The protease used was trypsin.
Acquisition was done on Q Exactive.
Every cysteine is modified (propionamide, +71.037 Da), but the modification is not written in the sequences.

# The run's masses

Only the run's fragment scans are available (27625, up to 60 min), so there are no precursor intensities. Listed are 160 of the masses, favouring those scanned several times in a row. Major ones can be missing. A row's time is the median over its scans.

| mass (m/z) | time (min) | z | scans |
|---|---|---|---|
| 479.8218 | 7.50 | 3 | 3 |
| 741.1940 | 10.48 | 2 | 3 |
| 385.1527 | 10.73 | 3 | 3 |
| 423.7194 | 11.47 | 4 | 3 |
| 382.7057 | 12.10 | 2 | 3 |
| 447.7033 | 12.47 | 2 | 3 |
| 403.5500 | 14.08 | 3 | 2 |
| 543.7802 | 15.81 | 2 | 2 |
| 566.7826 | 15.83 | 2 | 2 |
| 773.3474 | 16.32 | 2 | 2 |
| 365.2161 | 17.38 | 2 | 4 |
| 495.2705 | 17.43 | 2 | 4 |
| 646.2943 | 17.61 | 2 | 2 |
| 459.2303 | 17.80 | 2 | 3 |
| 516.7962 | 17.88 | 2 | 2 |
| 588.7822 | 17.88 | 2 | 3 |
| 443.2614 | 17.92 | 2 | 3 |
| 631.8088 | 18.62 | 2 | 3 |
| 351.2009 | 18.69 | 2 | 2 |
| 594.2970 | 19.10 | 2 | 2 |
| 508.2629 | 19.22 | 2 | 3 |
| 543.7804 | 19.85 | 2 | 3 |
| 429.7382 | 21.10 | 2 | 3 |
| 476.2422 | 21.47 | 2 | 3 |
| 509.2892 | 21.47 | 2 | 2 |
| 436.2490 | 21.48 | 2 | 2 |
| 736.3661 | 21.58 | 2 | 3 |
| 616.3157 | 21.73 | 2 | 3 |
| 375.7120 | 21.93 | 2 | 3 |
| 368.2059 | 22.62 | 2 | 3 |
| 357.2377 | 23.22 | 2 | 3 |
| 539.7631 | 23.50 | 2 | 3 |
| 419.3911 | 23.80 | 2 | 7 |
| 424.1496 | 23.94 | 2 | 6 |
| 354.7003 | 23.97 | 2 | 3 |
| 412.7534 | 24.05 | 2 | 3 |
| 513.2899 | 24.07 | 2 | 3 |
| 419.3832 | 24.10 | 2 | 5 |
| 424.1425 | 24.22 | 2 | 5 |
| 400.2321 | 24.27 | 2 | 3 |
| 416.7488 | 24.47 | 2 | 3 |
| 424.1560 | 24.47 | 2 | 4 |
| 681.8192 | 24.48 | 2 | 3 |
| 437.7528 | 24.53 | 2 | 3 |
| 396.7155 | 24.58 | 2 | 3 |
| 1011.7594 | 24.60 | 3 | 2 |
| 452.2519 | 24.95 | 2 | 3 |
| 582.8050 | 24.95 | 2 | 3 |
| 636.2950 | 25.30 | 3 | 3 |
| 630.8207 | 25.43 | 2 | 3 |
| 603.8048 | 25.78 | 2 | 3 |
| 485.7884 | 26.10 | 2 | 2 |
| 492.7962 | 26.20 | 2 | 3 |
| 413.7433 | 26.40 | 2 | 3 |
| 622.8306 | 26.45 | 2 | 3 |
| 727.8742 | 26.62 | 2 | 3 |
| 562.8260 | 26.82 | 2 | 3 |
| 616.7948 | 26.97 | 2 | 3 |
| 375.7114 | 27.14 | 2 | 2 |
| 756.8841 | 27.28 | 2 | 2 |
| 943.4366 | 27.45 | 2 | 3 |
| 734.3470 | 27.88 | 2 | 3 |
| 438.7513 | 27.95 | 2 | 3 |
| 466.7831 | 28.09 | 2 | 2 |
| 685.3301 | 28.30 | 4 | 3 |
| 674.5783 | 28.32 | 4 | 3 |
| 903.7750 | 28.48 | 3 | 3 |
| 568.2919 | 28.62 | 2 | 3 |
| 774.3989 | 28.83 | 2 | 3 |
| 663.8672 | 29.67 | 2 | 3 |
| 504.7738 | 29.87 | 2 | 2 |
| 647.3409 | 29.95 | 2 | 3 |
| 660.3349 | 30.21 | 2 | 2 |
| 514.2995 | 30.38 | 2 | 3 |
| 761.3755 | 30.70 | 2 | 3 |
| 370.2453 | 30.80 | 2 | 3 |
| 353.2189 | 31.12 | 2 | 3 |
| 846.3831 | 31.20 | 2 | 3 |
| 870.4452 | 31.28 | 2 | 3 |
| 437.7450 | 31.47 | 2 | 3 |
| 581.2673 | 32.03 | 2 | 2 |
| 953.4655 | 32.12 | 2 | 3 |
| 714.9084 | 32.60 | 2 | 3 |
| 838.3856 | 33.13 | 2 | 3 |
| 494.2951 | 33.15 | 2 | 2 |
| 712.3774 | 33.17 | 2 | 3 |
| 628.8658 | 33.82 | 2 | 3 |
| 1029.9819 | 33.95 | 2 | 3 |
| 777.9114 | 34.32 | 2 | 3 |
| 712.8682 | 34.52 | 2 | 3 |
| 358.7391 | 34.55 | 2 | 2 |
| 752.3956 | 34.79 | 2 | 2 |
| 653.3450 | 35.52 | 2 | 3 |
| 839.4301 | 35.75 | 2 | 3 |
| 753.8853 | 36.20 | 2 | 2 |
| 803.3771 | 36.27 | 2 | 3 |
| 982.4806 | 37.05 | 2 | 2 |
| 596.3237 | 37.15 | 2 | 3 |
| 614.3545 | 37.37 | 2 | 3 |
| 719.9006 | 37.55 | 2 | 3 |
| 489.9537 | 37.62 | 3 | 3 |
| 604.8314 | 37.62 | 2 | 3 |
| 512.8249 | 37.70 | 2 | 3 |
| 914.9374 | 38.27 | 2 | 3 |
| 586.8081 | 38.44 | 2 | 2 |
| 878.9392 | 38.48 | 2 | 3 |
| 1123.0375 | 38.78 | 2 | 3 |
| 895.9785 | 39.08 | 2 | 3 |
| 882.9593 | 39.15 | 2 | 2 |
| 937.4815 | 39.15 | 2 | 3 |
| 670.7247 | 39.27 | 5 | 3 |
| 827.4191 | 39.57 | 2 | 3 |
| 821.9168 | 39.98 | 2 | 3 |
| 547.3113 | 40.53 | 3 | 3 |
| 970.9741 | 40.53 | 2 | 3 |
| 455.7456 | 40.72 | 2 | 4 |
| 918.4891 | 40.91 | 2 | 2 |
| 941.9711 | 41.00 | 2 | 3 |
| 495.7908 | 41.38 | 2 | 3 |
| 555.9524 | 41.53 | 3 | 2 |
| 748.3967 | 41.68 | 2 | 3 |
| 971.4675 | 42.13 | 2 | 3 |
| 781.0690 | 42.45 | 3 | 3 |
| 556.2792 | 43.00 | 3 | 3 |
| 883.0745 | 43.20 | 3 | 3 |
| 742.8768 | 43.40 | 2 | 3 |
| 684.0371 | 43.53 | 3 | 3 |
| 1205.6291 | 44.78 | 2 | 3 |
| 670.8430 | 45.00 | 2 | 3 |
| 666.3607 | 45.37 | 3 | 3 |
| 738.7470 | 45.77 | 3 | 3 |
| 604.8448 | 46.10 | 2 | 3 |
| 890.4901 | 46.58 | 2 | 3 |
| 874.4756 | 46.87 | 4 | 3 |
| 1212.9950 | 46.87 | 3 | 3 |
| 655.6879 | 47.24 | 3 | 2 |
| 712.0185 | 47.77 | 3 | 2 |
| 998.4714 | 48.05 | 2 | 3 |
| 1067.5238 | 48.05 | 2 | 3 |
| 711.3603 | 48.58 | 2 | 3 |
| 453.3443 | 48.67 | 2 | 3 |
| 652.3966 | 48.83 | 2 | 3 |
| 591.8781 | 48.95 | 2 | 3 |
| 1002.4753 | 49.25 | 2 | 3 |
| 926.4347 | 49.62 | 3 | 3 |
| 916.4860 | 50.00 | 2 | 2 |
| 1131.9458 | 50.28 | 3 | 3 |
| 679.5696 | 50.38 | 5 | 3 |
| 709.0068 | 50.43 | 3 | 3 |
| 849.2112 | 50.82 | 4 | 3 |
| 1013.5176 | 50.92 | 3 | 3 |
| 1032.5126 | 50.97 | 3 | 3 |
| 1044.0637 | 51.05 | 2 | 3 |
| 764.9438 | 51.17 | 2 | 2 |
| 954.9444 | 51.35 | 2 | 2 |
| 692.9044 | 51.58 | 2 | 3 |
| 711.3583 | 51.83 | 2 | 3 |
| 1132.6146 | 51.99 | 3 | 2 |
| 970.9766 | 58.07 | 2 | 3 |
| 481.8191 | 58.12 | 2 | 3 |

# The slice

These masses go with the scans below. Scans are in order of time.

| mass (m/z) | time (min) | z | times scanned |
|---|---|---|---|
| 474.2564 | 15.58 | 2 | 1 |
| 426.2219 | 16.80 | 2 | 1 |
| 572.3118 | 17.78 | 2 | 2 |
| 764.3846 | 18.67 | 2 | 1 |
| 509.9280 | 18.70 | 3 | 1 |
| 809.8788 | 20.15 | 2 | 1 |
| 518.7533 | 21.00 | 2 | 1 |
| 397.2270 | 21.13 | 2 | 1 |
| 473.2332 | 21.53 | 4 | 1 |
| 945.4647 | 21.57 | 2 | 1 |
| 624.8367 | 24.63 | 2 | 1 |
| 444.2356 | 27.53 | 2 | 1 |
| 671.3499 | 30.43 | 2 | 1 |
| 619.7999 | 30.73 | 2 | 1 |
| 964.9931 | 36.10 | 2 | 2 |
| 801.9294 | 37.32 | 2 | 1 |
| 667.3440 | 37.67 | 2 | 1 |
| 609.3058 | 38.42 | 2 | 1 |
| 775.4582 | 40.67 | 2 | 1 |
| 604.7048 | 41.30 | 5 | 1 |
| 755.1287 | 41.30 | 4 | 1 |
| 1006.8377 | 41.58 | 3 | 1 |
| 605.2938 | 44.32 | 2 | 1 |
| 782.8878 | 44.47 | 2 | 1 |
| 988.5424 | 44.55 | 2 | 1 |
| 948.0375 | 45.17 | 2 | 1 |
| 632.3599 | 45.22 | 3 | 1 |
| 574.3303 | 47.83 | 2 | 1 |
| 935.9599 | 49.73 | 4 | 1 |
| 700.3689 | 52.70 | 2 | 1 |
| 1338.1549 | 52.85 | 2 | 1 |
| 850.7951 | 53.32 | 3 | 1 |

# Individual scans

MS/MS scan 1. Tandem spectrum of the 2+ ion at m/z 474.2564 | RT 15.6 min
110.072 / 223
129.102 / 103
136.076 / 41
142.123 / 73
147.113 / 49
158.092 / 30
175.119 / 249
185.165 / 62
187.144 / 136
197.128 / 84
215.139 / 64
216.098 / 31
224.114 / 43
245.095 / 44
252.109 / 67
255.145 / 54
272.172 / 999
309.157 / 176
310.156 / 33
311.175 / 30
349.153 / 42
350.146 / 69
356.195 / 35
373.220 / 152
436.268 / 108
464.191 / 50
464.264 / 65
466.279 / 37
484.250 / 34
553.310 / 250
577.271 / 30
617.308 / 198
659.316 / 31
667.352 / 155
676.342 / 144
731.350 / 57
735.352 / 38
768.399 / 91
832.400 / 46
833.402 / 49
Peak annotations: y(2) (272.172) | y(1) (175.119) | Imm-H (110.072) | b(6) (676.342) | a(4) (436.268) | int(HPD) (350.146) | int(NH) (252.109) | b(4) (464.264) | a(2) (185.165) | y(2)-NH3 (255.145) | int(NHPD) (464.191) | int(NH-CO) (224.114) | y(6) (735.352) | y(4) (484.250) | b(6)-NH3 (659.316) | y(1)-NH3 (158.092)
Proposed peptides:
1. VLNHPDPR, highly likely, 95%

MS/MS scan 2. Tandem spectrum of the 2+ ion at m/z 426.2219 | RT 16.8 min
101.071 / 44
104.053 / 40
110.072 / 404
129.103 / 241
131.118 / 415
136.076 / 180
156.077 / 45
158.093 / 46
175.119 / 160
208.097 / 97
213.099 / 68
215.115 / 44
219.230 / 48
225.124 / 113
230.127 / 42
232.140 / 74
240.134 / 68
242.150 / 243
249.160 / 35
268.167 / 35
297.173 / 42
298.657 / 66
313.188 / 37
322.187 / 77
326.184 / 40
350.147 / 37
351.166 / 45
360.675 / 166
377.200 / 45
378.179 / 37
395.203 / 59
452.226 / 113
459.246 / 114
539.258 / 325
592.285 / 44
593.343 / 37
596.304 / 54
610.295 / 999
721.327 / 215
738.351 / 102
Peak annotations: y(6) (610.295) | y(5) (539.258) | b(2) (242.150) | y(7)-NH3 (721.327) | Imm-Y (136.076) | y(7)-H2O 2+ (360.675) | y(1) (175.119) | y(4) (452.226) | b(2)-NH3 (225.124) | y(7) (738.351) | y(2) (232.140) | y(3) (395.203) | y(1)-NH3 (158.093) | y(6)-H2O (592.285) | Imm-Q (101.071) | y(2)-NH3 (215.115) | b(3) (313.188) | y(3)-NH3 (378.179)
Proposed peptides:
1. LQASGYGR, almost certain, 99%

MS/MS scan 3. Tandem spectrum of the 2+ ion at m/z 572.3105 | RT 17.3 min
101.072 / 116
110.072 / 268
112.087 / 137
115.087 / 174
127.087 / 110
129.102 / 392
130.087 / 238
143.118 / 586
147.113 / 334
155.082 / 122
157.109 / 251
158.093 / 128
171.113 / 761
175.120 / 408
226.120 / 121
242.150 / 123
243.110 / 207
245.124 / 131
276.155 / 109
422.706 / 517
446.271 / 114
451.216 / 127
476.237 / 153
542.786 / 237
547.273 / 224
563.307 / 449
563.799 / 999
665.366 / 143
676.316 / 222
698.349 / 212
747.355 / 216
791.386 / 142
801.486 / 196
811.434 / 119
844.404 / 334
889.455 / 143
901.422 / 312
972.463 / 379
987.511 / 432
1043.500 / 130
Peak annotations: prec-NH3 2+ (563.799) | prec-H2O 2+ (563.307) | y(9) (987.511) | y(1) (175.120) | y(1)-H2O (157.109) | b(6) (698.349) | y(7) (791.386) | Imm-R-NH3 (112.087) | y(2)-NH3 (245.124) | y(1)-NH3 (158.093) | b(7) (811.434) | y(4) (446.271) | b(5)-H2O 2+ (276.155)
Proposed peptides:
1. RPVSEEIASR, almost certain, 99%

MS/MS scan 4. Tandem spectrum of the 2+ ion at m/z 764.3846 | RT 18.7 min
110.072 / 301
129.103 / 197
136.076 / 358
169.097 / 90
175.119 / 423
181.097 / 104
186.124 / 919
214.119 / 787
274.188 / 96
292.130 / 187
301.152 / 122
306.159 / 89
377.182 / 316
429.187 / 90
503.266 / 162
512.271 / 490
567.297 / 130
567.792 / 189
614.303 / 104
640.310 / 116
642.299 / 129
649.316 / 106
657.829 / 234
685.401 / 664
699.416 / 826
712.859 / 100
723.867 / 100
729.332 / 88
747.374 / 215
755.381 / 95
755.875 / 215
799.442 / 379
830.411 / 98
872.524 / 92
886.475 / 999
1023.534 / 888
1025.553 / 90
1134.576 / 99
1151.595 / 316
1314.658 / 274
Peak annotations: y(8) (886.475) | a(2) (186.124) | y(9) (1023.534) | b(2) (214.119) | y(6) (685.401) | y(9) 2+ (512.271) | y(1) (175.119) | y(7) (799.442) | Imm-Y (136.076) | y(10) (1151.595) | b(3) (377.182) | Imm-H (110.072) | y(11) (1314.658) | y(11) 2+ (657.829) | prec-NH3 2+ (755.875) | y(10)-NH3 2+ (567.792) | int(YQ) (292.130) | y(9)-H2O 2+ (503.266) | y(10)-H2O 2+ (567.297) | b(5) (642.299) | y(11)-NH3 2+ (649.316) | a(5) (614.303) | y(10)-NH3 (1134.576) | y(2) (274.188) | prec-H2O 2+ (755.381) | int(YQH) (429.187) | b(6) (729.332)
Proposed peptides:
1. NVYQHSNPSQVVR, highly likely, 90%

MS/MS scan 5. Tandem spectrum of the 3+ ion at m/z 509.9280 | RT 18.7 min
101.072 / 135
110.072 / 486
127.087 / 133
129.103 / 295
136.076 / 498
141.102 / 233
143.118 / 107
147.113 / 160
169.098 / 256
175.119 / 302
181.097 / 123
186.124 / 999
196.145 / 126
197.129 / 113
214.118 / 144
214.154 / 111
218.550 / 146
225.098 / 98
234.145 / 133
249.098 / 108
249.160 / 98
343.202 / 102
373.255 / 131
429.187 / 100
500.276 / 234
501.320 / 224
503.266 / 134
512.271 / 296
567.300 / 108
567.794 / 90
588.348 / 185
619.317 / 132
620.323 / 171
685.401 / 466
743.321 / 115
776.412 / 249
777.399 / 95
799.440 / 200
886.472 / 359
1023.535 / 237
Same neutral mass as scan 4, in a different charge state and at about the same time. Recurring here: scan 4's b(2), y(1), y(6), y(7), y(8), y(9) and y(9) 2+.
Peak annotations: a(2) (186.124) | Imm-Y (136.076) | Imm-H (110.072) | y(6) (685.401) | y(8) (886.472) | y(1) (175.119) | y(9) 2+ (512.271) | y(9) (1023.535) | y(4) (501.320) | y(7) (799.440) | y(5) (588.348) | b(2) (214.118) | Imm-Q (101.072) | y(9)-H2O 2+ (503.266) | y(3) (373.255) | y(10)-H2O 2+ (567.300) | y(6) 2+ (343.202) | int(YQH) (429.187) | int(HS) (225.098) | y(10)-NH3 2+ (567.794)
Proposed peptides:
1. NVYQHSNPSQVVR, almost certain, 99%

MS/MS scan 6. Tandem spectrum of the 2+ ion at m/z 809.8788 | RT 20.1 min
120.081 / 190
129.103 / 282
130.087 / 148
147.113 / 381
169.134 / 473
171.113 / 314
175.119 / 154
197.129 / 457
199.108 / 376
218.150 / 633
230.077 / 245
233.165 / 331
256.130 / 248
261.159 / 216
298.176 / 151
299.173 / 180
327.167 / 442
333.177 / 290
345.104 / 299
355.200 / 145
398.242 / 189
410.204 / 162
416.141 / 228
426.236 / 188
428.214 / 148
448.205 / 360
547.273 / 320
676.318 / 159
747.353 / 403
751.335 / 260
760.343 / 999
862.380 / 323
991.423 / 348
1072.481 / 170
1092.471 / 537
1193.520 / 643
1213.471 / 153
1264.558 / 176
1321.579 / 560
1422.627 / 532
Peak annotations: y(15) 2+ (760.343) | y(11) (1193.520) | y(2) (218.150) | y(13) (1321.579) | y(10) (1092.471) | y(14) (1422.627) | a(2) (169.134) | b(2) (197.129) | int(PTGA) (327.167) | y(7) (747.353) | y(1) (147.113) | int(PT) (199.108) | y(4) (448.205) | y(9) (991.423) | y(8) (862.380) | y(5) (547.273) | int(PT-CO) (171.113) | y(3) (333.177) | y(1)-H2O (129.103) | y(15)-H2O 2+ (751.335) | int(PTG) (256.130) | a(5) (398.242) | b(5) (426.236) | y(12) (1264.558) | b(11) (1072.481) | y(6) (676.318) | b(3) (298.176) | y(1)-NH3 (130.087) | int(PTGAT) (428.214) | b(4) (355.200)
Proposed peptides:
1. VPTGATTEDAEVDDAK, almost certain, 99%

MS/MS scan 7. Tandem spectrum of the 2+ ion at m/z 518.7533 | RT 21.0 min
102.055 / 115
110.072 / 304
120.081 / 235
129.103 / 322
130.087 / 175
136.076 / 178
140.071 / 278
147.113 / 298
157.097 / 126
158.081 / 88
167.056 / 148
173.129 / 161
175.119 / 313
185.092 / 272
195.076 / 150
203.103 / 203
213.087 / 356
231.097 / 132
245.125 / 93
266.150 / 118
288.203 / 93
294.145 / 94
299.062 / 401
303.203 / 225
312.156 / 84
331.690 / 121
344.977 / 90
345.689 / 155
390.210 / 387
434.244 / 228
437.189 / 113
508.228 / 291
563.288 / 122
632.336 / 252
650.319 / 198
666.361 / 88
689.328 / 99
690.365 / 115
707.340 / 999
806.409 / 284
Peak annotations: y(7) (707.340) | b(2)-H2O (213.087) | y(1)-H2O (129.103) | y(1) (147.113) | y(8) (806.409) | y(4) (434.244) | y(3) (303.203) | a(2) (203.103) | y(6) (650.319) | y(1)-NH3 (130.087) | b(2) (231.097) | int(VG) (157.097) | y(5) (563.288) | a(1) (102.055) | y(7)-H2O (689.328) | b(3)-H2O (312.156)
Proposed peptides:
1. ETVGSEMGVK, almost certain, 99%

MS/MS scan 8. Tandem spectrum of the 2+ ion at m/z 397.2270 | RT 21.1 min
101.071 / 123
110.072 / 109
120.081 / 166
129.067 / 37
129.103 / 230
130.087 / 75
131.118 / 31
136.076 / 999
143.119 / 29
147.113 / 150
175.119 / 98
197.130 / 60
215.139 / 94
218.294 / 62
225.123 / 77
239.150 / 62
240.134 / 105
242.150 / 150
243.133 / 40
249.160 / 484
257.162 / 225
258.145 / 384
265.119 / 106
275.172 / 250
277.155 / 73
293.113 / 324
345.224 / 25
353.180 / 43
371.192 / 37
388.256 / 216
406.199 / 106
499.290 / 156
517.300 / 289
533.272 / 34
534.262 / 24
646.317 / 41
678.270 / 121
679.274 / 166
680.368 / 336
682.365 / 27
Peak annotations: Imm-Y (136.076) | a(2) (249.160) | int(EK) (258.145) | y(6) (680.368) | int(YE) (293.113) | y(5) (517.300) | y(4) (388.256) | y(5)-H2O (499.290) | y(3)-H2O (242.150) | int(YE-CO) (265.119) | b(3) (406.199) | int(EK-H2O) (240.134) | b(2) (277.155) | y(2)-H2O (129.067)
Proposed peptides:
1. LYEKLAG, more likely than not, 80%
2. LYDAALK, less likely, 5%
Another sequence also explains some of the peaks.

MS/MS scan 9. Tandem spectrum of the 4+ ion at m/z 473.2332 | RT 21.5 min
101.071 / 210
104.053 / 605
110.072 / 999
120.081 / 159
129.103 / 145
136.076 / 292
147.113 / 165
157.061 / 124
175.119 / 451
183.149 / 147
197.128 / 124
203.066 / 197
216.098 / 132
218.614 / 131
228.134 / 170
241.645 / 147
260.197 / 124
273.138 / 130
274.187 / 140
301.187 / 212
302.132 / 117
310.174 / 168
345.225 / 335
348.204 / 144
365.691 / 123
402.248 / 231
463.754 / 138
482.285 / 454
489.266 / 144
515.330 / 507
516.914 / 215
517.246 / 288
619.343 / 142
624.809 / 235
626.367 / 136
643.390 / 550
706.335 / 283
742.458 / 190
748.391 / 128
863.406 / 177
Peak annotations: Imm-H (110.072) | Imm-M (104.053) | y(4) (482.285) | y(1) (175.119) | y(3) (345.225) | Imm-Y (136.076) | y(13) 3+ isotope (517.246) | y(12) 2+ (706.335) | y(11) 2+ (624.809) | y(13) 3+ (516.914) | Imm-Q (101.071) | y(7) (863.406) | y(5) 2+ (310.174) | y(4) 2+ (241.645) | int(PLH) (348.204) | y(5) (619.343) | y(2) (274.187) | int(SQ) (216.098) | y(6) (748.391) | y(6)-H2O 2+ (365.691)
Proposed peptides:
1. MPLHYGSQIDEHHAVR, about even, 50%
2. MPLHYGSQLDEHHAVR, about even, 50%
I/L variants: identical fragment masses.

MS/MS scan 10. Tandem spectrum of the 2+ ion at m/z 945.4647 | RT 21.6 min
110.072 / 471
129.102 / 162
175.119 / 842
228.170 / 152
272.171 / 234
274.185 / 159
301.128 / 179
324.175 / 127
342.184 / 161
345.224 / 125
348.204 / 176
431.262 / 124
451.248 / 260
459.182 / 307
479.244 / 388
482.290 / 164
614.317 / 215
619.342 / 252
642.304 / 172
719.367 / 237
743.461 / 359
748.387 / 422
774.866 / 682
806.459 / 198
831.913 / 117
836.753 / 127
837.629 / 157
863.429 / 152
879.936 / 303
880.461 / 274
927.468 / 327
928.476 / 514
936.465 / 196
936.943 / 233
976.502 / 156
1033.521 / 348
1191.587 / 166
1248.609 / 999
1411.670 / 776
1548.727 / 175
Peak annotations: y(11) (1248.609) | y(1) (175.119) | y(12) (1411.670) | y(13) 2+ (774.866) | Imm-H (110.072) | y(6) (748.387) | b(4) (479.244) | y(15) 2+ (879.936) | a(4) (451.248) | y(5) (619.342) | prec-NH3 2+ (936.943) | int(HY) (301.128) | int(PLH) (348.204) | y(13) (1548.727) | b(5) (642.304) | y(10) (1191.587) | b(3) (342.184) | y(2) (274.185) | y(8) (976.502) | b(3)-H2O (324.175) | y(3) (345.224)
Proposed peptides:
1. MPLHYGSQIDEHHAVR, about even, 50%
2. MPLHYGSQLDEHHAVR, about even, 50%
I/L variants: identical fragment masses.

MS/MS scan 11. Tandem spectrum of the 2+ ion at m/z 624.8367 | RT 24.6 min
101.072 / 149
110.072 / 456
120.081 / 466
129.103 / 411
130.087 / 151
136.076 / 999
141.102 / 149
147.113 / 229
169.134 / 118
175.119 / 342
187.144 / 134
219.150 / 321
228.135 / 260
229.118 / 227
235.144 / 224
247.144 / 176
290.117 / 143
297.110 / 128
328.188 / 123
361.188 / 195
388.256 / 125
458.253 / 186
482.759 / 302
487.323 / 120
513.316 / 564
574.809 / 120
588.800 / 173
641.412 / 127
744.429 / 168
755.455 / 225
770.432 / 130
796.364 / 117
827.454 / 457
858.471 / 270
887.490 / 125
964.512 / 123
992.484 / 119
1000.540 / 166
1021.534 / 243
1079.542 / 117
Peak annotations: Imm-Y (136.076) | y(1)-H2O (129.103) | y(7) (858.471) | b(3) (228.135) | y(8) (1021.534) | y(1) (147.113) | y(6) (744.429) | y(1)-NH3 (130.087) | a(2) (101.072) | y(3) (388.256) | y(4) (487.323)
Proposed peptides:
1. AGVYNEQVQIK, almost certain, 99%

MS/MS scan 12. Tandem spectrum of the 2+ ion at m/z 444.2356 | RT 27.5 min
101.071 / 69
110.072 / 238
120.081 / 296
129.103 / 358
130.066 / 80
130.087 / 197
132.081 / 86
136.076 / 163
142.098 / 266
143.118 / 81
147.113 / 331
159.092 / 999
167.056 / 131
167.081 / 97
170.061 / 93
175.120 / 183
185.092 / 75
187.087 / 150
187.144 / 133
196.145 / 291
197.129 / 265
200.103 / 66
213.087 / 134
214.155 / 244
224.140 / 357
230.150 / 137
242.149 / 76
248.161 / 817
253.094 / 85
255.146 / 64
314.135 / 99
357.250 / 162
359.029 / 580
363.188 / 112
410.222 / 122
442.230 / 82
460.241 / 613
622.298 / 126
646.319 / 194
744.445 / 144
Peak annotations: Imm-W (159.092) | y(2) (248.161) | y(4) (460.241) | y(1)-H2O (129.103) | b(2)-H2O (224.140) | y(1) (147.113) | a(2) (214.155) | y(1)-NH3 (130.087) | y(5) (646.319) | y(2)-H2O (230.150) | int(PD) (213.087) | b(5)-H2O (622.298) | b(3)-H2O (410.222) | y(3) (363.188) | int(PDT) (314.135) | y(4)-H2O (442.230) | b(2) (242.149) | int(PD-CO) (185.092) | a(1) (101.071)
Proposed peptides:
1. QLWPDTK, almost certain, 99%

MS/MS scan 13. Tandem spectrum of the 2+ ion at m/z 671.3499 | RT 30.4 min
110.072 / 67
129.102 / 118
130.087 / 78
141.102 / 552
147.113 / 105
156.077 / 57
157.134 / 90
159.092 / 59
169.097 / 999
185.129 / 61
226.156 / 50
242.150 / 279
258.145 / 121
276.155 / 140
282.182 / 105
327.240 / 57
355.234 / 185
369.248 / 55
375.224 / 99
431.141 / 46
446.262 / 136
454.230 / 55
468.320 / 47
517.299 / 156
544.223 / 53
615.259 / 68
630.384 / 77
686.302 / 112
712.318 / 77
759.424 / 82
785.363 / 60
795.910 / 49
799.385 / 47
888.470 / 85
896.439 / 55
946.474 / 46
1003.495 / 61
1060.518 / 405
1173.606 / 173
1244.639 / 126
Peak annotations: none
Proposed peptides: no peptide assigned

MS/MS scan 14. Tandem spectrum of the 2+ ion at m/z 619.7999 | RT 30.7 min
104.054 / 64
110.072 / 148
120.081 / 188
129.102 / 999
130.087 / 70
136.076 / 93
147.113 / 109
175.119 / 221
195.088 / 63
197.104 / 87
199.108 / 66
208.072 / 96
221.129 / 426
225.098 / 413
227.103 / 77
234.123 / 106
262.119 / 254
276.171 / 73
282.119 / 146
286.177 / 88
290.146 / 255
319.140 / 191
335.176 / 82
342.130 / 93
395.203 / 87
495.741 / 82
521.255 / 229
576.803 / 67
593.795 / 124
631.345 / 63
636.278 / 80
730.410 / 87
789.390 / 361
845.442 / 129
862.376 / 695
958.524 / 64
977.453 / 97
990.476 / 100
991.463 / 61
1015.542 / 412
Peak annotations: y(1)-H2O (129.102) | y(7) (862.376) | a(2) (221.129) | y(4) (521.255) | Imm-F (120.081) | y(1) (147.113) | y(8) (990.476) | int(PED) (342.130) | y(8) 2+ (495.741) | y(3) (335.176) | y(5) (636.278) | y(1)-NH3 (130.087) | Imm-M (104.054)
Proposed peptides:
1. TFKPEDWGMK, almost certain, 99%

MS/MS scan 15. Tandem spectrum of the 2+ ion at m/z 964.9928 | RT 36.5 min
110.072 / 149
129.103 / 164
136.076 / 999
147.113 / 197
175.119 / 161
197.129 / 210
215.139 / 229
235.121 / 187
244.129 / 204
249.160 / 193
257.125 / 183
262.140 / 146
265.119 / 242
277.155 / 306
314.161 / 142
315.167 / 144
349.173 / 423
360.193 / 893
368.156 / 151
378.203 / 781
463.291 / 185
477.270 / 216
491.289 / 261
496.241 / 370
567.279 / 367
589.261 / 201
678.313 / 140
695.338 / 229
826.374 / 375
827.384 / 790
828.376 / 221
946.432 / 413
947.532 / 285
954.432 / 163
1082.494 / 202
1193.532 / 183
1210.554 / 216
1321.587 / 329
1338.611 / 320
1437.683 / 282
Peak annotations: Imm-Y (136.076) | b(3)-H2O (360.193) | y(7) isotope (827.384) | b(3) (378.203) | y(3) (349.173) | y(7) (826.374) | y(4) (496.241) | y(5) (567.279) | y(11)-NH3 (1321.587) | y(11) (1338.611) | int(YL) (277.155) | y(12) (1437.683) | b(4) (491.289) | int(TY) (265.119) | y(6) (695.338) | b(2) (215.139) | int(TYLV) (477.270) | y(10) (1210.554) | b(2)-H2O (197.129) | y(2)-H2O (244.129) | y(9) (1082.494) | y(1) (147.113) | int(YL-CO) (249.160) | a(4) (463.291) | y(10)-NH3 (1193.532) | int(QQ) (257.125) | y(1)-H2O (129.103) | y(8) (954.432) | y(2) (262.140) | y(6)-NH3 (678.313)
Proposed peptides:
1. ITYLVQQQQMQAFSDK with an M+1 precursor, highly likely, 90%

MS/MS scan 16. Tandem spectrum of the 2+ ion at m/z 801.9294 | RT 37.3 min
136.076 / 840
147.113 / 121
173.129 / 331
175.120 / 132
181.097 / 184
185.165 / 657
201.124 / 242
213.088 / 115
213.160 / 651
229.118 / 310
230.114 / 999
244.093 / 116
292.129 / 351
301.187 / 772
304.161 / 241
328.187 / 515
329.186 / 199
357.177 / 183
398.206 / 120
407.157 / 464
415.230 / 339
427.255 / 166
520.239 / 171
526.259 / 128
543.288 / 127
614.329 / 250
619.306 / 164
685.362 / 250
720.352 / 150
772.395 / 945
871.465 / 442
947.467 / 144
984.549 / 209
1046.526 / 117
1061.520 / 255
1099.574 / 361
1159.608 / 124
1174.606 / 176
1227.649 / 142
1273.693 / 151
Peak annotations: int(SAA) (230.114) | y(8) (772.395) | Imm-Y (136.076) | y(3) (301.187) | a(2) (185.165) | b(2) (213.160) | int(DLV) (328.187) | int(YQD) (407.157) | y(9) (871.465) | y(11) (1099.574) | int(YQ) (292.129) | y(4) (415.230) | int(DL) (229.118) | y(7) (685.362) | y(6) (614.329) | int(DL-CO) (201.124) | y(10) (984.549) | int(QDL) (357.177) | int(LYQD) (520.239) | b(5) (619.306) | y(5)-NH3 (526.259) | y(5) (543.288) | y(1) (147.113) | y(4)-NH3 (398.206) | int(QD) (244.093)
Proposed peptides:
1. VLYQDLVSAAQNPGK, almost certain, 99%

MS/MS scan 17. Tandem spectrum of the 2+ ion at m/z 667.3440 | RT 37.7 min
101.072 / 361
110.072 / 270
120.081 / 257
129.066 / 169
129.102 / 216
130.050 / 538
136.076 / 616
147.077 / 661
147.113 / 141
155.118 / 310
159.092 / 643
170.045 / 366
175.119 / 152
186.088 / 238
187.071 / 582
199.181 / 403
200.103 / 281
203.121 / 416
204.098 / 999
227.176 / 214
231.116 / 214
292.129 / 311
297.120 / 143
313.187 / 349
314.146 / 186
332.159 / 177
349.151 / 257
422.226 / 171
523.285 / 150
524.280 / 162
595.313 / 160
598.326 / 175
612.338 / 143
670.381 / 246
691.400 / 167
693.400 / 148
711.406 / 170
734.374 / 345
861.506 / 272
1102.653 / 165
Peak annotations: y(2) (204.098) | y(1) (147.077) | Imm-Y (136.076) | y(2)-NH3 (187.071) | y(1)-NH3 (130.050) | int(II-CO) (199.181) | a(1) (101.072) | b(3) (313.187) | int(YQ) (292.129) | b(2) (200.103) | int(YQG) (349.151) | y(2)-H2O (186.088) | int(II) (227.176) | y(4)-H2O (314.146) | y(4) (332.159) | b(7) (711.406) | y(1)-H2O (129.066) | b(6)-NH3 (595.313) | b(5)-H2O (523.285) | b(7)-H2O (693.400) | b(6) (612.338)
Proposed peptides:
1. QAIIDAVYQGAGQ, almost certain, 99%

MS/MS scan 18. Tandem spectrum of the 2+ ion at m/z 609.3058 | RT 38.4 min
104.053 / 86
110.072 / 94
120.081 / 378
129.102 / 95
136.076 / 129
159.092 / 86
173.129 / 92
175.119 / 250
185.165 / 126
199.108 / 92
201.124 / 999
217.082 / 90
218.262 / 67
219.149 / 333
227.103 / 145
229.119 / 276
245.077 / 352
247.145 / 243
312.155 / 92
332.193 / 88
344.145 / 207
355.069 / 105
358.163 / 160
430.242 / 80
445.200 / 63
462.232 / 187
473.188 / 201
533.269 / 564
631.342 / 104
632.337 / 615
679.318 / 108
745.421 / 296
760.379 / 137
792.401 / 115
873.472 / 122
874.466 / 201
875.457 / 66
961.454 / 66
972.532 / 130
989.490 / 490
Peak annotations: a(2) (201.124) | y(6) (632.337) | y(5) (533.269) | y(9) (989.490) | int(DE) (245.077) | y(7) (745.421) | b(2) (229.119) | y(1) (175.119) | b(3) (344.145) | b(4) (473.188) | y(8) (874.466) | y(4) (462.232) | int(IDE) (358.163) | int(DE-CO) (217.082)
Proposed peptides:
1. DIDELVASAER, almost certain, 99%

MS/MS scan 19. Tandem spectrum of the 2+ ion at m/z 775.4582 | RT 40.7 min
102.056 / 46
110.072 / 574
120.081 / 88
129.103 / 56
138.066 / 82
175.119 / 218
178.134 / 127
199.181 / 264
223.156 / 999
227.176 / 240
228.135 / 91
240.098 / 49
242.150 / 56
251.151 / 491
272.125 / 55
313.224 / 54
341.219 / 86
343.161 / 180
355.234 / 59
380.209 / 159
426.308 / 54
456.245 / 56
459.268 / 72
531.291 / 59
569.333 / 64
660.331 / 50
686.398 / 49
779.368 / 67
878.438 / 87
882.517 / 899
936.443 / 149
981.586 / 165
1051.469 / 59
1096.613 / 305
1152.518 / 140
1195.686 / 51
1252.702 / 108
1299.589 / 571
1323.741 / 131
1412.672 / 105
Peak annotations: y(9) (882.517) | y(11) (1096.613) | a(2) (199.181) | b(2) (227.176) | y(1) (175.119) | int(AGVD) (343.161) | y(10) (981.586) | y(14) (1323.741) | y(13) (1252.702) | int(AGV) (228.135) | int(LAGV) (341.219) | y(5) (459.268) | b(6) (569.333) | b(4) (355.234) | int(LAG) (242.150) | int(GVD) (272.125) | y(12) (1195.686) | y(7) (686.398)
Proposed peptides:
1. LLAGVDVPVQVGGGIR, almost certain, 99%
Further peaks fit a co-eluting peptide: HIFTDFEELAGDR [z=2] - b(2) (251.151) | y(5) (531.291) | y(6) (660.331) | y(8) (936.443) | y(9) (1051.469) | y(10) (1152.518) | y(11) (1299.589) | y(12) (1412.672)

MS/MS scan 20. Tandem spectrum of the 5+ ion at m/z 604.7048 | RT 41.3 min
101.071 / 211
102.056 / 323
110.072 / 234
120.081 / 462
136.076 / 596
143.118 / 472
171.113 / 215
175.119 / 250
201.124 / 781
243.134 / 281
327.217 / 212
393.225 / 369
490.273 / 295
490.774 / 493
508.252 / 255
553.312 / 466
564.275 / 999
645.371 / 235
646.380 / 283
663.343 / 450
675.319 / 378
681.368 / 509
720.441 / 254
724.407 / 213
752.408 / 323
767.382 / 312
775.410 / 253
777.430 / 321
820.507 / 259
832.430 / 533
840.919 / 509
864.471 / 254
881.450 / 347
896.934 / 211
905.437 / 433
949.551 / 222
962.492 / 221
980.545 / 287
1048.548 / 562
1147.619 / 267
Peak annotations: y(8) (832.430) | y(15) 2+ (840.919) | b(6) (681.368) | a(2) (143.118) | b(5) (553.312) | Imm-F (120.081) | y(16) 2+ (905.437) | y(12) 2+ (675.319) | y(3) (393.225) | b(8) (881.450) | b(7) (752.408) | Imm-E (102.056) | y(14) 2+ (767.382) | int(IE) (243.134) | y(4) (508.252) | y(7) (775.410) | y(1) (175.119) | Imm-H (110.072) | b(2) (171.113) | a(7) (724.407) | b(3) (327.217) | Imm-Q (101.071) | y(16)-NH3 2+ (896.934)
Proposed peptides:
1. AVRPEQAEVDIEFAIHDHQGPAVDFAR with an M+2 precursor, almost certain, 99%

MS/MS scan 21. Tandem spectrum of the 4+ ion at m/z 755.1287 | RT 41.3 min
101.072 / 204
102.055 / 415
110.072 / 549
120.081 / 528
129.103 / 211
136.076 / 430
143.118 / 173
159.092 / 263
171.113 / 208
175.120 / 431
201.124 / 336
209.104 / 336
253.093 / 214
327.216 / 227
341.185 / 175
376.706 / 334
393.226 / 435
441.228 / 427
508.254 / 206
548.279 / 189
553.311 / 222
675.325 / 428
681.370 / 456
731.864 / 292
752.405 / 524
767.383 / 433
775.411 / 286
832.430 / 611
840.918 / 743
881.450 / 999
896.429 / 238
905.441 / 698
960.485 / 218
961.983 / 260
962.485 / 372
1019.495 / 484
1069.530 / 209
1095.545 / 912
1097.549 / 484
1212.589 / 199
Peak annotations: b(8) (881.450) | b(10) (1095.545) | y(15) 2+ (840.918) | y(16) 2+ (905.441) | y(8) (832.430) | Imm-H (110.072) | Imm-F (120.081) | b(7) (752.405) | y(18) 2+ (1019.495) | y(10) (1097.549) | b(6) (681.370) | y(3) (393.226) | y(14) 2+ (767.383) | y(1) (175.120) | y(12) 2+ (675.325) | b(8) 2+ (441.228) | Imm-E (102.055) | y(17) 2+ isotope (962.485) | b(7) 2+ (376.706) | y(13) 2+ (731.864) | y(7) (775.411) | y(17) 2+ (961.983) | y(16)-H2O 2+ (896.429) | b(3) (327.216) | b(5) (553.311) | y(9) (960.485) | int(HD) (253.093) | b(2) (171.113) | y(4) (508.254) | Imm-Q (101.072) | y(11) (1212.589) | b(10) 2+ (548.279) | b(6) 2+ (341.185) | a(2) (143.118)
Proposed peptides:
1. AVRPEQAEVDIEFAIHDHQGPAVDFAR, almost certain, 99%

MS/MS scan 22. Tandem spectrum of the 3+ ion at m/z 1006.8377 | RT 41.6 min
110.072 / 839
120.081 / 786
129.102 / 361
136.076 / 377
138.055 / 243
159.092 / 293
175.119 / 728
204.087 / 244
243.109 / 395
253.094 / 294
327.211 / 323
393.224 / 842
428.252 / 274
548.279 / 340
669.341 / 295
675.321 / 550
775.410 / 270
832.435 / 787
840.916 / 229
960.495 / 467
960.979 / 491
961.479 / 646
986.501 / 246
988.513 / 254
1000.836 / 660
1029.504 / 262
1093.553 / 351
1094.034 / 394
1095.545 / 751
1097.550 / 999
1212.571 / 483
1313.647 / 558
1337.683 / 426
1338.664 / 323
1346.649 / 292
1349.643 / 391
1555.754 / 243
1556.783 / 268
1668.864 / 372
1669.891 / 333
Peak annotations: y(10) (1097.550) | y(3) (393.224) | Imm-H (110.072) | y(8) (832.435) | Imm-F (120.081) | b(10) (1095.545) | y(1) (175.119) | prec-NH3 3+ (1000.836) | b(17) 2+ isotope (961.479) | y(12) 2+ (675.321) | b(17) 2+ (960.979) | y(11) (1212.571) | y(9) (960.495) | b(12) (1337.683) | y(12) (1349.643) | b(15) (1668.864) | b(19) 2+ (1093.553) | b(10) 2+ (548.279) | b(3) (327.211) | b(12) 2+ (669.341) | int(HD) (253.094) | y(7) (775.410) | b(18) 2+ (1029.504) | b(14) (1555.754) | y(15) 2+ (840.916)
Proposed peptides:
1. AVRPEQAEVDIEFAIHDHQGPAVDFAR with an M+1 precursor, highly likely, 90%

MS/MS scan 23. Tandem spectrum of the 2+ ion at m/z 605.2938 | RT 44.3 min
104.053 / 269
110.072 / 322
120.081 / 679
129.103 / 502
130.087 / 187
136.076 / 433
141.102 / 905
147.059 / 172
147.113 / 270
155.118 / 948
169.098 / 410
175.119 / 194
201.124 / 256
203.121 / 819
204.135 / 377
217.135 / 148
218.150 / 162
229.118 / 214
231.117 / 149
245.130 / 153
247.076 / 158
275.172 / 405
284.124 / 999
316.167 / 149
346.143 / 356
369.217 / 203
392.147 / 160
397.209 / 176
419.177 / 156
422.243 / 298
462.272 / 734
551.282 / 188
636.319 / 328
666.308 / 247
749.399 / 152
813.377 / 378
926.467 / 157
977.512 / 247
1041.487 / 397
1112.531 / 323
Peak annotations: b(3) (284.124) | a(2) (141.102) | Imm-F (120.081) | y(1)-H2O (129.103) | b(2) (169.098) | y(3) (275.172) | y(9) (1041.487) | y(7) (813.377) | y(2) (204.135) | y(10) (1112.531) | y(4) (422.243) | y(1) (147.113) | int(DL-CO) (201.124) | y(6) (666.308) | int(DL) (229.118) | a(4) (369.217) | y(5) (551.282) | y(1)-NH3 (130.087) | b(4) (397.209) | int(FDE) (392.147) | y(8) (926.467)
Proposed peptides:
1. PADLFDEFAGK, almost certain, 99%

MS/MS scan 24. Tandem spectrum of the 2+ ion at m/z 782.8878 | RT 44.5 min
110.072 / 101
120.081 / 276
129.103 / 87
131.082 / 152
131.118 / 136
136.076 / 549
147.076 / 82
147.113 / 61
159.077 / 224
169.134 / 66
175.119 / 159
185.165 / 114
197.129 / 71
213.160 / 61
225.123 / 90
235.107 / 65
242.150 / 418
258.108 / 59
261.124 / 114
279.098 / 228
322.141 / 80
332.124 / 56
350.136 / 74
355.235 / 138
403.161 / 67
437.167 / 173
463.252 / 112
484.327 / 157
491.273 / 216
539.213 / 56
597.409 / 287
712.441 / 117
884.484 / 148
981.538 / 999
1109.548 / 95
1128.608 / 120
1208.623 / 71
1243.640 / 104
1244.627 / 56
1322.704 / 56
Peak annotations: y(9) (981.538) | Imm-Y (136.076) | y(5) (597.409) | Imm-F (120.081) | int(YD) (279.098) | b(2) (159.077) | y(9) 2+ (491.273) | b(4) (437.167) | y(1) (175.119) | y(4) (484.327) | a(2) (131.082) | y(8) (884.484) | y(10) (1128.608) | y(6) (712.441) | int(VI-CO) (185.165) | y(11) (1243.640) | b(3) (322.141) | int(AYD) (350.136) | int(PV) (197.129) | int(PV-CO) (169.134) | int(AY) (235.107) | int(VI) (213.160)
Proposed peptides:
1. SAYDFPGDDLPVIR, almost certain, 99%

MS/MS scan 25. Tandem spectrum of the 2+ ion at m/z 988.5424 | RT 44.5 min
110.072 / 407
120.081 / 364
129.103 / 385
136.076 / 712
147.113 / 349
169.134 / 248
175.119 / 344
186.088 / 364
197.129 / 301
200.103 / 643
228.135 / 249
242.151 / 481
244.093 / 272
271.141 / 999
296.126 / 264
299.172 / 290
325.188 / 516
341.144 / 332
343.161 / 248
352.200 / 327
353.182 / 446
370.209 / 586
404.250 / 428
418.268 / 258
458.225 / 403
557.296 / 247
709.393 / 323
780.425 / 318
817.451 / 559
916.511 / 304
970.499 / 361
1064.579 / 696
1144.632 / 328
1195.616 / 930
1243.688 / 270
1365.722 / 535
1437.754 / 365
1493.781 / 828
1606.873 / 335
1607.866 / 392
Peak annotations: b(3) (271.141) | y(12) (1195.616) | y(16) (1493.781) | Imm-Y (136.076) | y(11) (1064.579) | b(2) (200.103) | b(4) (370.209) | y(14) (1365.722) | int(AAV) (242.151) | b(4)-NH3 (353.182) | y(17) isotope (1607.866) | y(1)-H2O (129.103) | int(GAG) (186.088) | y(1) (147.113) | y(17) (1606.873) | b(4)-H2O (352.200) | y(6) (709.393) | y(7) (780.425) | int(LGAG) (299.172) | y(4) (418.268) | int(GGI) (228.135)
Proposed peptides:
1. QAAVLGAGIMGGGIAYQSALK, almost certain, 99%

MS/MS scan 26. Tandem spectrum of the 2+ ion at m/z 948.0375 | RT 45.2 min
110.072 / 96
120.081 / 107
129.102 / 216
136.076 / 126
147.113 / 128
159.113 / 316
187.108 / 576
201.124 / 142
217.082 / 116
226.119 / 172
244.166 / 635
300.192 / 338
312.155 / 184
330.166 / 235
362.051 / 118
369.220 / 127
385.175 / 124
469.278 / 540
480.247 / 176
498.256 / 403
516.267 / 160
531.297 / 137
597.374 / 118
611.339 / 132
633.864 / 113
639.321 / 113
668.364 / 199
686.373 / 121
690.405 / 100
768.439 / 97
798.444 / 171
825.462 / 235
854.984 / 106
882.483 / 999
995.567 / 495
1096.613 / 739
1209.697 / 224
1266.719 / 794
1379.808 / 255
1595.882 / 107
Peak annotations: y(9) (882.483) | y(13) (1266.719) | y(11) (1096.613) | y(2) (244.166) | b(2) (187.108) | y(4) (469.278) | y(10) (995.567) | b(5)-H2O (498.256) | b(3) (300.192) | a(2) (159.113) | y(14) (1379.808) | int(LSE) (330.166) | y(8) (825.462) | y(12) (1209.697) | y(1)-H2O (129.102) | b(7)-H2O (668.364) | int(LSE-H2O) (312.155) | int(PQ) (226.119) | y(16) 2+ (798.444) | b(5) (516.267) | int(LS) (201.124) | b(6)-H2O (611.339) | y(1) (147.113) | b(7) (686.373) | y(5) (597.374) | int(SE) (217.082) | y(13) 2+ (633.864) | y(16) (1595.882) | y(17) 2+ (854.984) | y(14) 2+ (690.405) | y(7) (768.439)
Proposed peptides:
1. SVLSELGLTLGGGNKPQPK, almost certain, 99%

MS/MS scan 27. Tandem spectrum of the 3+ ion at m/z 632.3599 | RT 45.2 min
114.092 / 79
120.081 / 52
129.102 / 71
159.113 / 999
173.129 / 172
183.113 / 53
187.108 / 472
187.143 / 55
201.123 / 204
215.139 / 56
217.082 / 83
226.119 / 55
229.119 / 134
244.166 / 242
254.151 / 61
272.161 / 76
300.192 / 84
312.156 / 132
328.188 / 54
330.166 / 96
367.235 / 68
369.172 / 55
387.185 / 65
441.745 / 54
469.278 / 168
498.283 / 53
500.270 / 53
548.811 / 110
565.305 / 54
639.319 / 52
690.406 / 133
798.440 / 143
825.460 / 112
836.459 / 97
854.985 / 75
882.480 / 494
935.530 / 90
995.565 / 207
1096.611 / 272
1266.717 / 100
The same neutral mass as scan 26, in a different charge state and at about the same time. The peaks in common include scan 26's y(8), y(9), y(10), y(11), y(13), y(14) 2+, y(16) 2+ and y(17) 2+.
Peak annotations: a(2) (159.113) | y(9) (882.480) | b(2) (187.108) | y(11) (1096.611) | y(2) (244.166) | y(10) (995.565) | int(LS) (201.123) | int(LS-CO) (173.129) | y(4) (469.278) | y(16) 2+ (798.440) | y(14) 2+ (690.406) | int(LSE-H2O) (312.156) | y(8) (825.460) | y(11) 2+ (548.811) | y(13) (1266.717) | int(LSE) (330.166) | b(3) (300.192) | int(SE) (217.082) | int(GLT) (272.161) | y(17) 2+ (854.985) | y(1)-H2O (129.102) | int(SELG) (387.185) | int(GLT-H2O) (254.151) | int(LT) (215.139) | int(PQ) (226.119) | int(LT-CO) (187.143) | y(9) 2+ (441.745) | int(LS-H2O) (183.113) | y(10) 2+ (498.283)
Proposed peptides:
1. SVLSELGLTLGGGNKPQPK, almost certain, 99%

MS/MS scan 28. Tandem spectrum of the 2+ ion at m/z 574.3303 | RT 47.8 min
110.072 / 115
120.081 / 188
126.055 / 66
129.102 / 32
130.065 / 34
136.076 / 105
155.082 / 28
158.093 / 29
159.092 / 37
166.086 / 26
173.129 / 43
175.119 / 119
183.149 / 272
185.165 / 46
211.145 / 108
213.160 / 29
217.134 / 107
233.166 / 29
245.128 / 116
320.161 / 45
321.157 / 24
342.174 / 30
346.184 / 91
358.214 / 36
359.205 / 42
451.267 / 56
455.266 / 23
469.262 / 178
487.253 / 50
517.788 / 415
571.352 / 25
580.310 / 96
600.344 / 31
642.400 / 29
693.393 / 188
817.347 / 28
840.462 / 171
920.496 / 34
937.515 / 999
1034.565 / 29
Peak annotations: y(7) (937.515) | y(8) 2+ (517.788) | a(2) (183.149) | Imm-F (120.081) | y(5) (693.393) | y(7) 2+ (469.262) | y(6) (840.462) | y(1) (175.119) | int(PF) (245.128) | b(2) (211.145) | int(PF-CO) (217.134) | Imm-Y (136.076) | y(4) (580.310) | y(3) (451.267) | int(PFIE) (487.253) | int(PFI) (358.214) | y(7)-NH3 (920.496) | int(PFIEL) (600.344) | y(8) (1034.565) | y(1)-NH3 (158.093) | y(2)-NH3 (321.157) | b(4) (455.266)
Proposed peptides:
1. LPPFIELYR, almost certain, 99%

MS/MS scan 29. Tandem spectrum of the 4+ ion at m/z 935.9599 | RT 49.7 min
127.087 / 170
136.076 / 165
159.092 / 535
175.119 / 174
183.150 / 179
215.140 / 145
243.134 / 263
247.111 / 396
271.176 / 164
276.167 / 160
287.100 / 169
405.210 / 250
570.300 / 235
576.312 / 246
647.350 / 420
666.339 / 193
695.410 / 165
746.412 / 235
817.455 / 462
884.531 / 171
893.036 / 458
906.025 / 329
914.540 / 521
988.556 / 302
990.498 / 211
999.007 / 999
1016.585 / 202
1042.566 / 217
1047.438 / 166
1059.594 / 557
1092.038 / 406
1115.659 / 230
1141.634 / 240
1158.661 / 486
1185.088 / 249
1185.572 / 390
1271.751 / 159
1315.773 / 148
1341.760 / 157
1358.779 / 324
Peak annotations: none
Proposed peptides: none found

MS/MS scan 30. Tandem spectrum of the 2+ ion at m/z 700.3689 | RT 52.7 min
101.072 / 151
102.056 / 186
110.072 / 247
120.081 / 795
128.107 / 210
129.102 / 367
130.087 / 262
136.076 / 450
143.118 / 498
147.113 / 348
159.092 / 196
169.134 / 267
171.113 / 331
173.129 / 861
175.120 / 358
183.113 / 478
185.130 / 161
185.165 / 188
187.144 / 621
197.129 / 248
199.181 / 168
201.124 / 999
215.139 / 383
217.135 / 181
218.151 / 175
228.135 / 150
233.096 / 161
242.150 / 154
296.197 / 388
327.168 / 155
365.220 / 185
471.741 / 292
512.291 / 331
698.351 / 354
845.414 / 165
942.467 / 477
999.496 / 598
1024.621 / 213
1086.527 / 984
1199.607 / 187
Peak annotations: b(2) (201.124) | y(10) (1086.527) | a(2) (173.129) | Imm-F (120.081) | int(TI-CO) (187.144) | y(9) (999.496) | b(2)-H2O (183.113) | y(8) (942.467) | b(3)-H2O (296.197) | int(TI) (215.139) | y(1)-H2O (129.102) | y(6) (698.351) | y(1) (147.113) | y(4) (512.291) | y(8) 2+ (471.741) | y(1)-NH3 (130.087) | int(TI-H2O) (197.129) | y(11) (1199.607) | Imm-E (102.056) | y(3) (365.220) | y(2) (218.151) | y(7) (845.414)
Proposed peptides:
1. VTISGPFGEFFAK, almost certain, 99%

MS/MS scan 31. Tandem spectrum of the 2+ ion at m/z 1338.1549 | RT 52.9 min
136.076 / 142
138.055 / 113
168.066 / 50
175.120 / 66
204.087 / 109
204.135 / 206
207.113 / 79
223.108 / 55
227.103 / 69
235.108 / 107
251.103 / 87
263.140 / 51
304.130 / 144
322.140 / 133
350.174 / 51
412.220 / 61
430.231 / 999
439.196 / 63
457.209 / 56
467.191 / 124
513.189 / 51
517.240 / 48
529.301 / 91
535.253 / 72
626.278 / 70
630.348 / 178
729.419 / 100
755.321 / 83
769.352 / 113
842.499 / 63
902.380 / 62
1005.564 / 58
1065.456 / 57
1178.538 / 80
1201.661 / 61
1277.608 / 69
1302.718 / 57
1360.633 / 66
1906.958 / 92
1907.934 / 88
Peak annotations: y(4) (430.231) | y(2) (204.135) | y(6) (630.348) | b(3)-H2O (304.130) | Imm-Y (136.076) | b(3) (322.140) | b(4)-H2O (467.191) | b(7) (769.352) | b(2) (235.108) | y(7) (729.419) | y(17) (1906.958) | y(5) (529.301) | int(YS) (251.103) | a(2) (207.113) | int(PDDANL) (626.278) | int(PE) (227.103) | y(8) (842.499) | y(4)-H2O (412.220) | y(9) (1005.564) | int(YS-CO) (223.108) | int(YV) (263.140) | int(SYV) (350.174)
Proposed peptides:
1. AYSYVNAPDDANLEFYLVTVPEGK, highly likely, 90%

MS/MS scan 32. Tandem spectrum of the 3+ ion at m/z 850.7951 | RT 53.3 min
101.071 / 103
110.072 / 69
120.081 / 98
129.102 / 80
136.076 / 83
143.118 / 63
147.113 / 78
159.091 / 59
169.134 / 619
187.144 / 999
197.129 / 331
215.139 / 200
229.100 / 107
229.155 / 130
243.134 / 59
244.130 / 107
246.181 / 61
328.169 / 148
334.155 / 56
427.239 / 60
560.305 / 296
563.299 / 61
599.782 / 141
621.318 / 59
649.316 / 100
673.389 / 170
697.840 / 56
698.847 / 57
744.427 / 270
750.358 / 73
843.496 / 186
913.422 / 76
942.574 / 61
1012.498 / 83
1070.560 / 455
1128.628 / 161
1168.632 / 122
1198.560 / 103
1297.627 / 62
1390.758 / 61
Peak annotations: a(2) (187.144) | y(20) 2+ (1070.560) | b(2)-H2O (197.129) | y(5) (560.305) | y(7) (744.427) | b(2) (215.139) | y(8) (843.496) | y(6) (673.389) | y(11) (1128.628) | int(VPM) (328.169) | y(2)-NH3 (229.155) | y(22) 2+ (1168.632) | int(PM) (229.100) | Imm-Q (101.071) | Imm-Y (136.076) | y(1)-H2O (129.102) | y(1) (147.113) | Imm-H (110.072) | y(2) (246.181) | y(13) (1390.758) | int(VPMV) (427.239) | int(PMVVGH) (621.318)
Proposed peptides:
1. TIPVPMVVGHEYVGEVVAIGQEVK, highly likely, 90%

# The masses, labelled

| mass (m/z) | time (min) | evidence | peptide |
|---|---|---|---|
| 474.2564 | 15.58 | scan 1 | VLNHPDPR |
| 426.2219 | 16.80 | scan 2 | LQASGYGR |
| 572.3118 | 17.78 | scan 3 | RPVSEEIASR |
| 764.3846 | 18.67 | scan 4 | NVYQHSNPSQVVR |
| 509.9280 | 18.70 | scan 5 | NVYQHSNPSQVVR |
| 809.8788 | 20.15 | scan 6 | VPTGATTEDAEVDDAK |
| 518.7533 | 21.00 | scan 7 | ETVGSEMGVK |
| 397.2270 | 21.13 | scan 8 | LYEKLAG (uncertain) |
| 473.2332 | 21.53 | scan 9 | MPLHYGSQIDEHHAVR (I or L uncertain) |
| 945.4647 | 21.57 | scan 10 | MPLHYGSQIDEHHAVR (I or L uncertain) |
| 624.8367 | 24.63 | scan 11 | AGVYNEQVQIK |
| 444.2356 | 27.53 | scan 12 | QLWPDTK |
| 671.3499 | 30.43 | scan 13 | unknown |
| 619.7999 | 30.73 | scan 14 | TFKPEDWGMK |
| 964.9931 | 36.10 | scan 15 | ITYLVQQQQMQAFSDK with an M+1 precursor |
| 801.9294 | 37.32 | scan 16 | VLYQDLVSAAQNPGK |
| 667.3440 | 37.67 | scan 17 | QAIIDAVYQGAGQ |
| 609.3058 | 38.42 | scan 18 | DIDELVASAER |
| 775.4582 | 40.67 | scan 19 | LLAGVDVPVQVGGGIR |
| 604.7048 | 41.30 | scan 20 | AVRPEQAEVDIEFAIHDHQGPAVDFAR with an M+2 precursor |
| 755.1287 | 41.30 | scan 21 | AVRPEQAEVDIEFAIHDHQGPAVDFAR |
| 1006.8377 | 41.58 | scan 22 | AVRPEQAEVDIEFAIHDHQGPAVDFAR with an M+1 precursor |
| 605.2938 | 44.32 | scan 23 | PADLFDEFAGK |
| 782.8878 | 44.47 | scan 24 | SAYDFPGDDLPVIR |
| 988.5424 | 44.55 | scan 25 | QAAVLGAGIMGGGIAYQSALK |
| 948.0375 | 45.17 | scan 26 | SVLSELGLTLGGGNKPQPK |
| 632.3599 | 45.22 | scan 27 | SVLSELGLTLGGGNKPQPK |
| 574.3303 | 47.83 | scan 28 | LPPFIELYR |
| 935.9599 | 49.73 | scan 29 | unknown |
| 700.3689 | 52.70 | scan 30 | VTISGPFGEFFAK |
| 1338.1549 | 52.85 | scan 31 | AYSYVNAPDDANLEFYLVTVPEGK |
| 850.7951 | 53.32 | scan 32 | TIPVPMVVGHEYVGEVVAIGQEVK |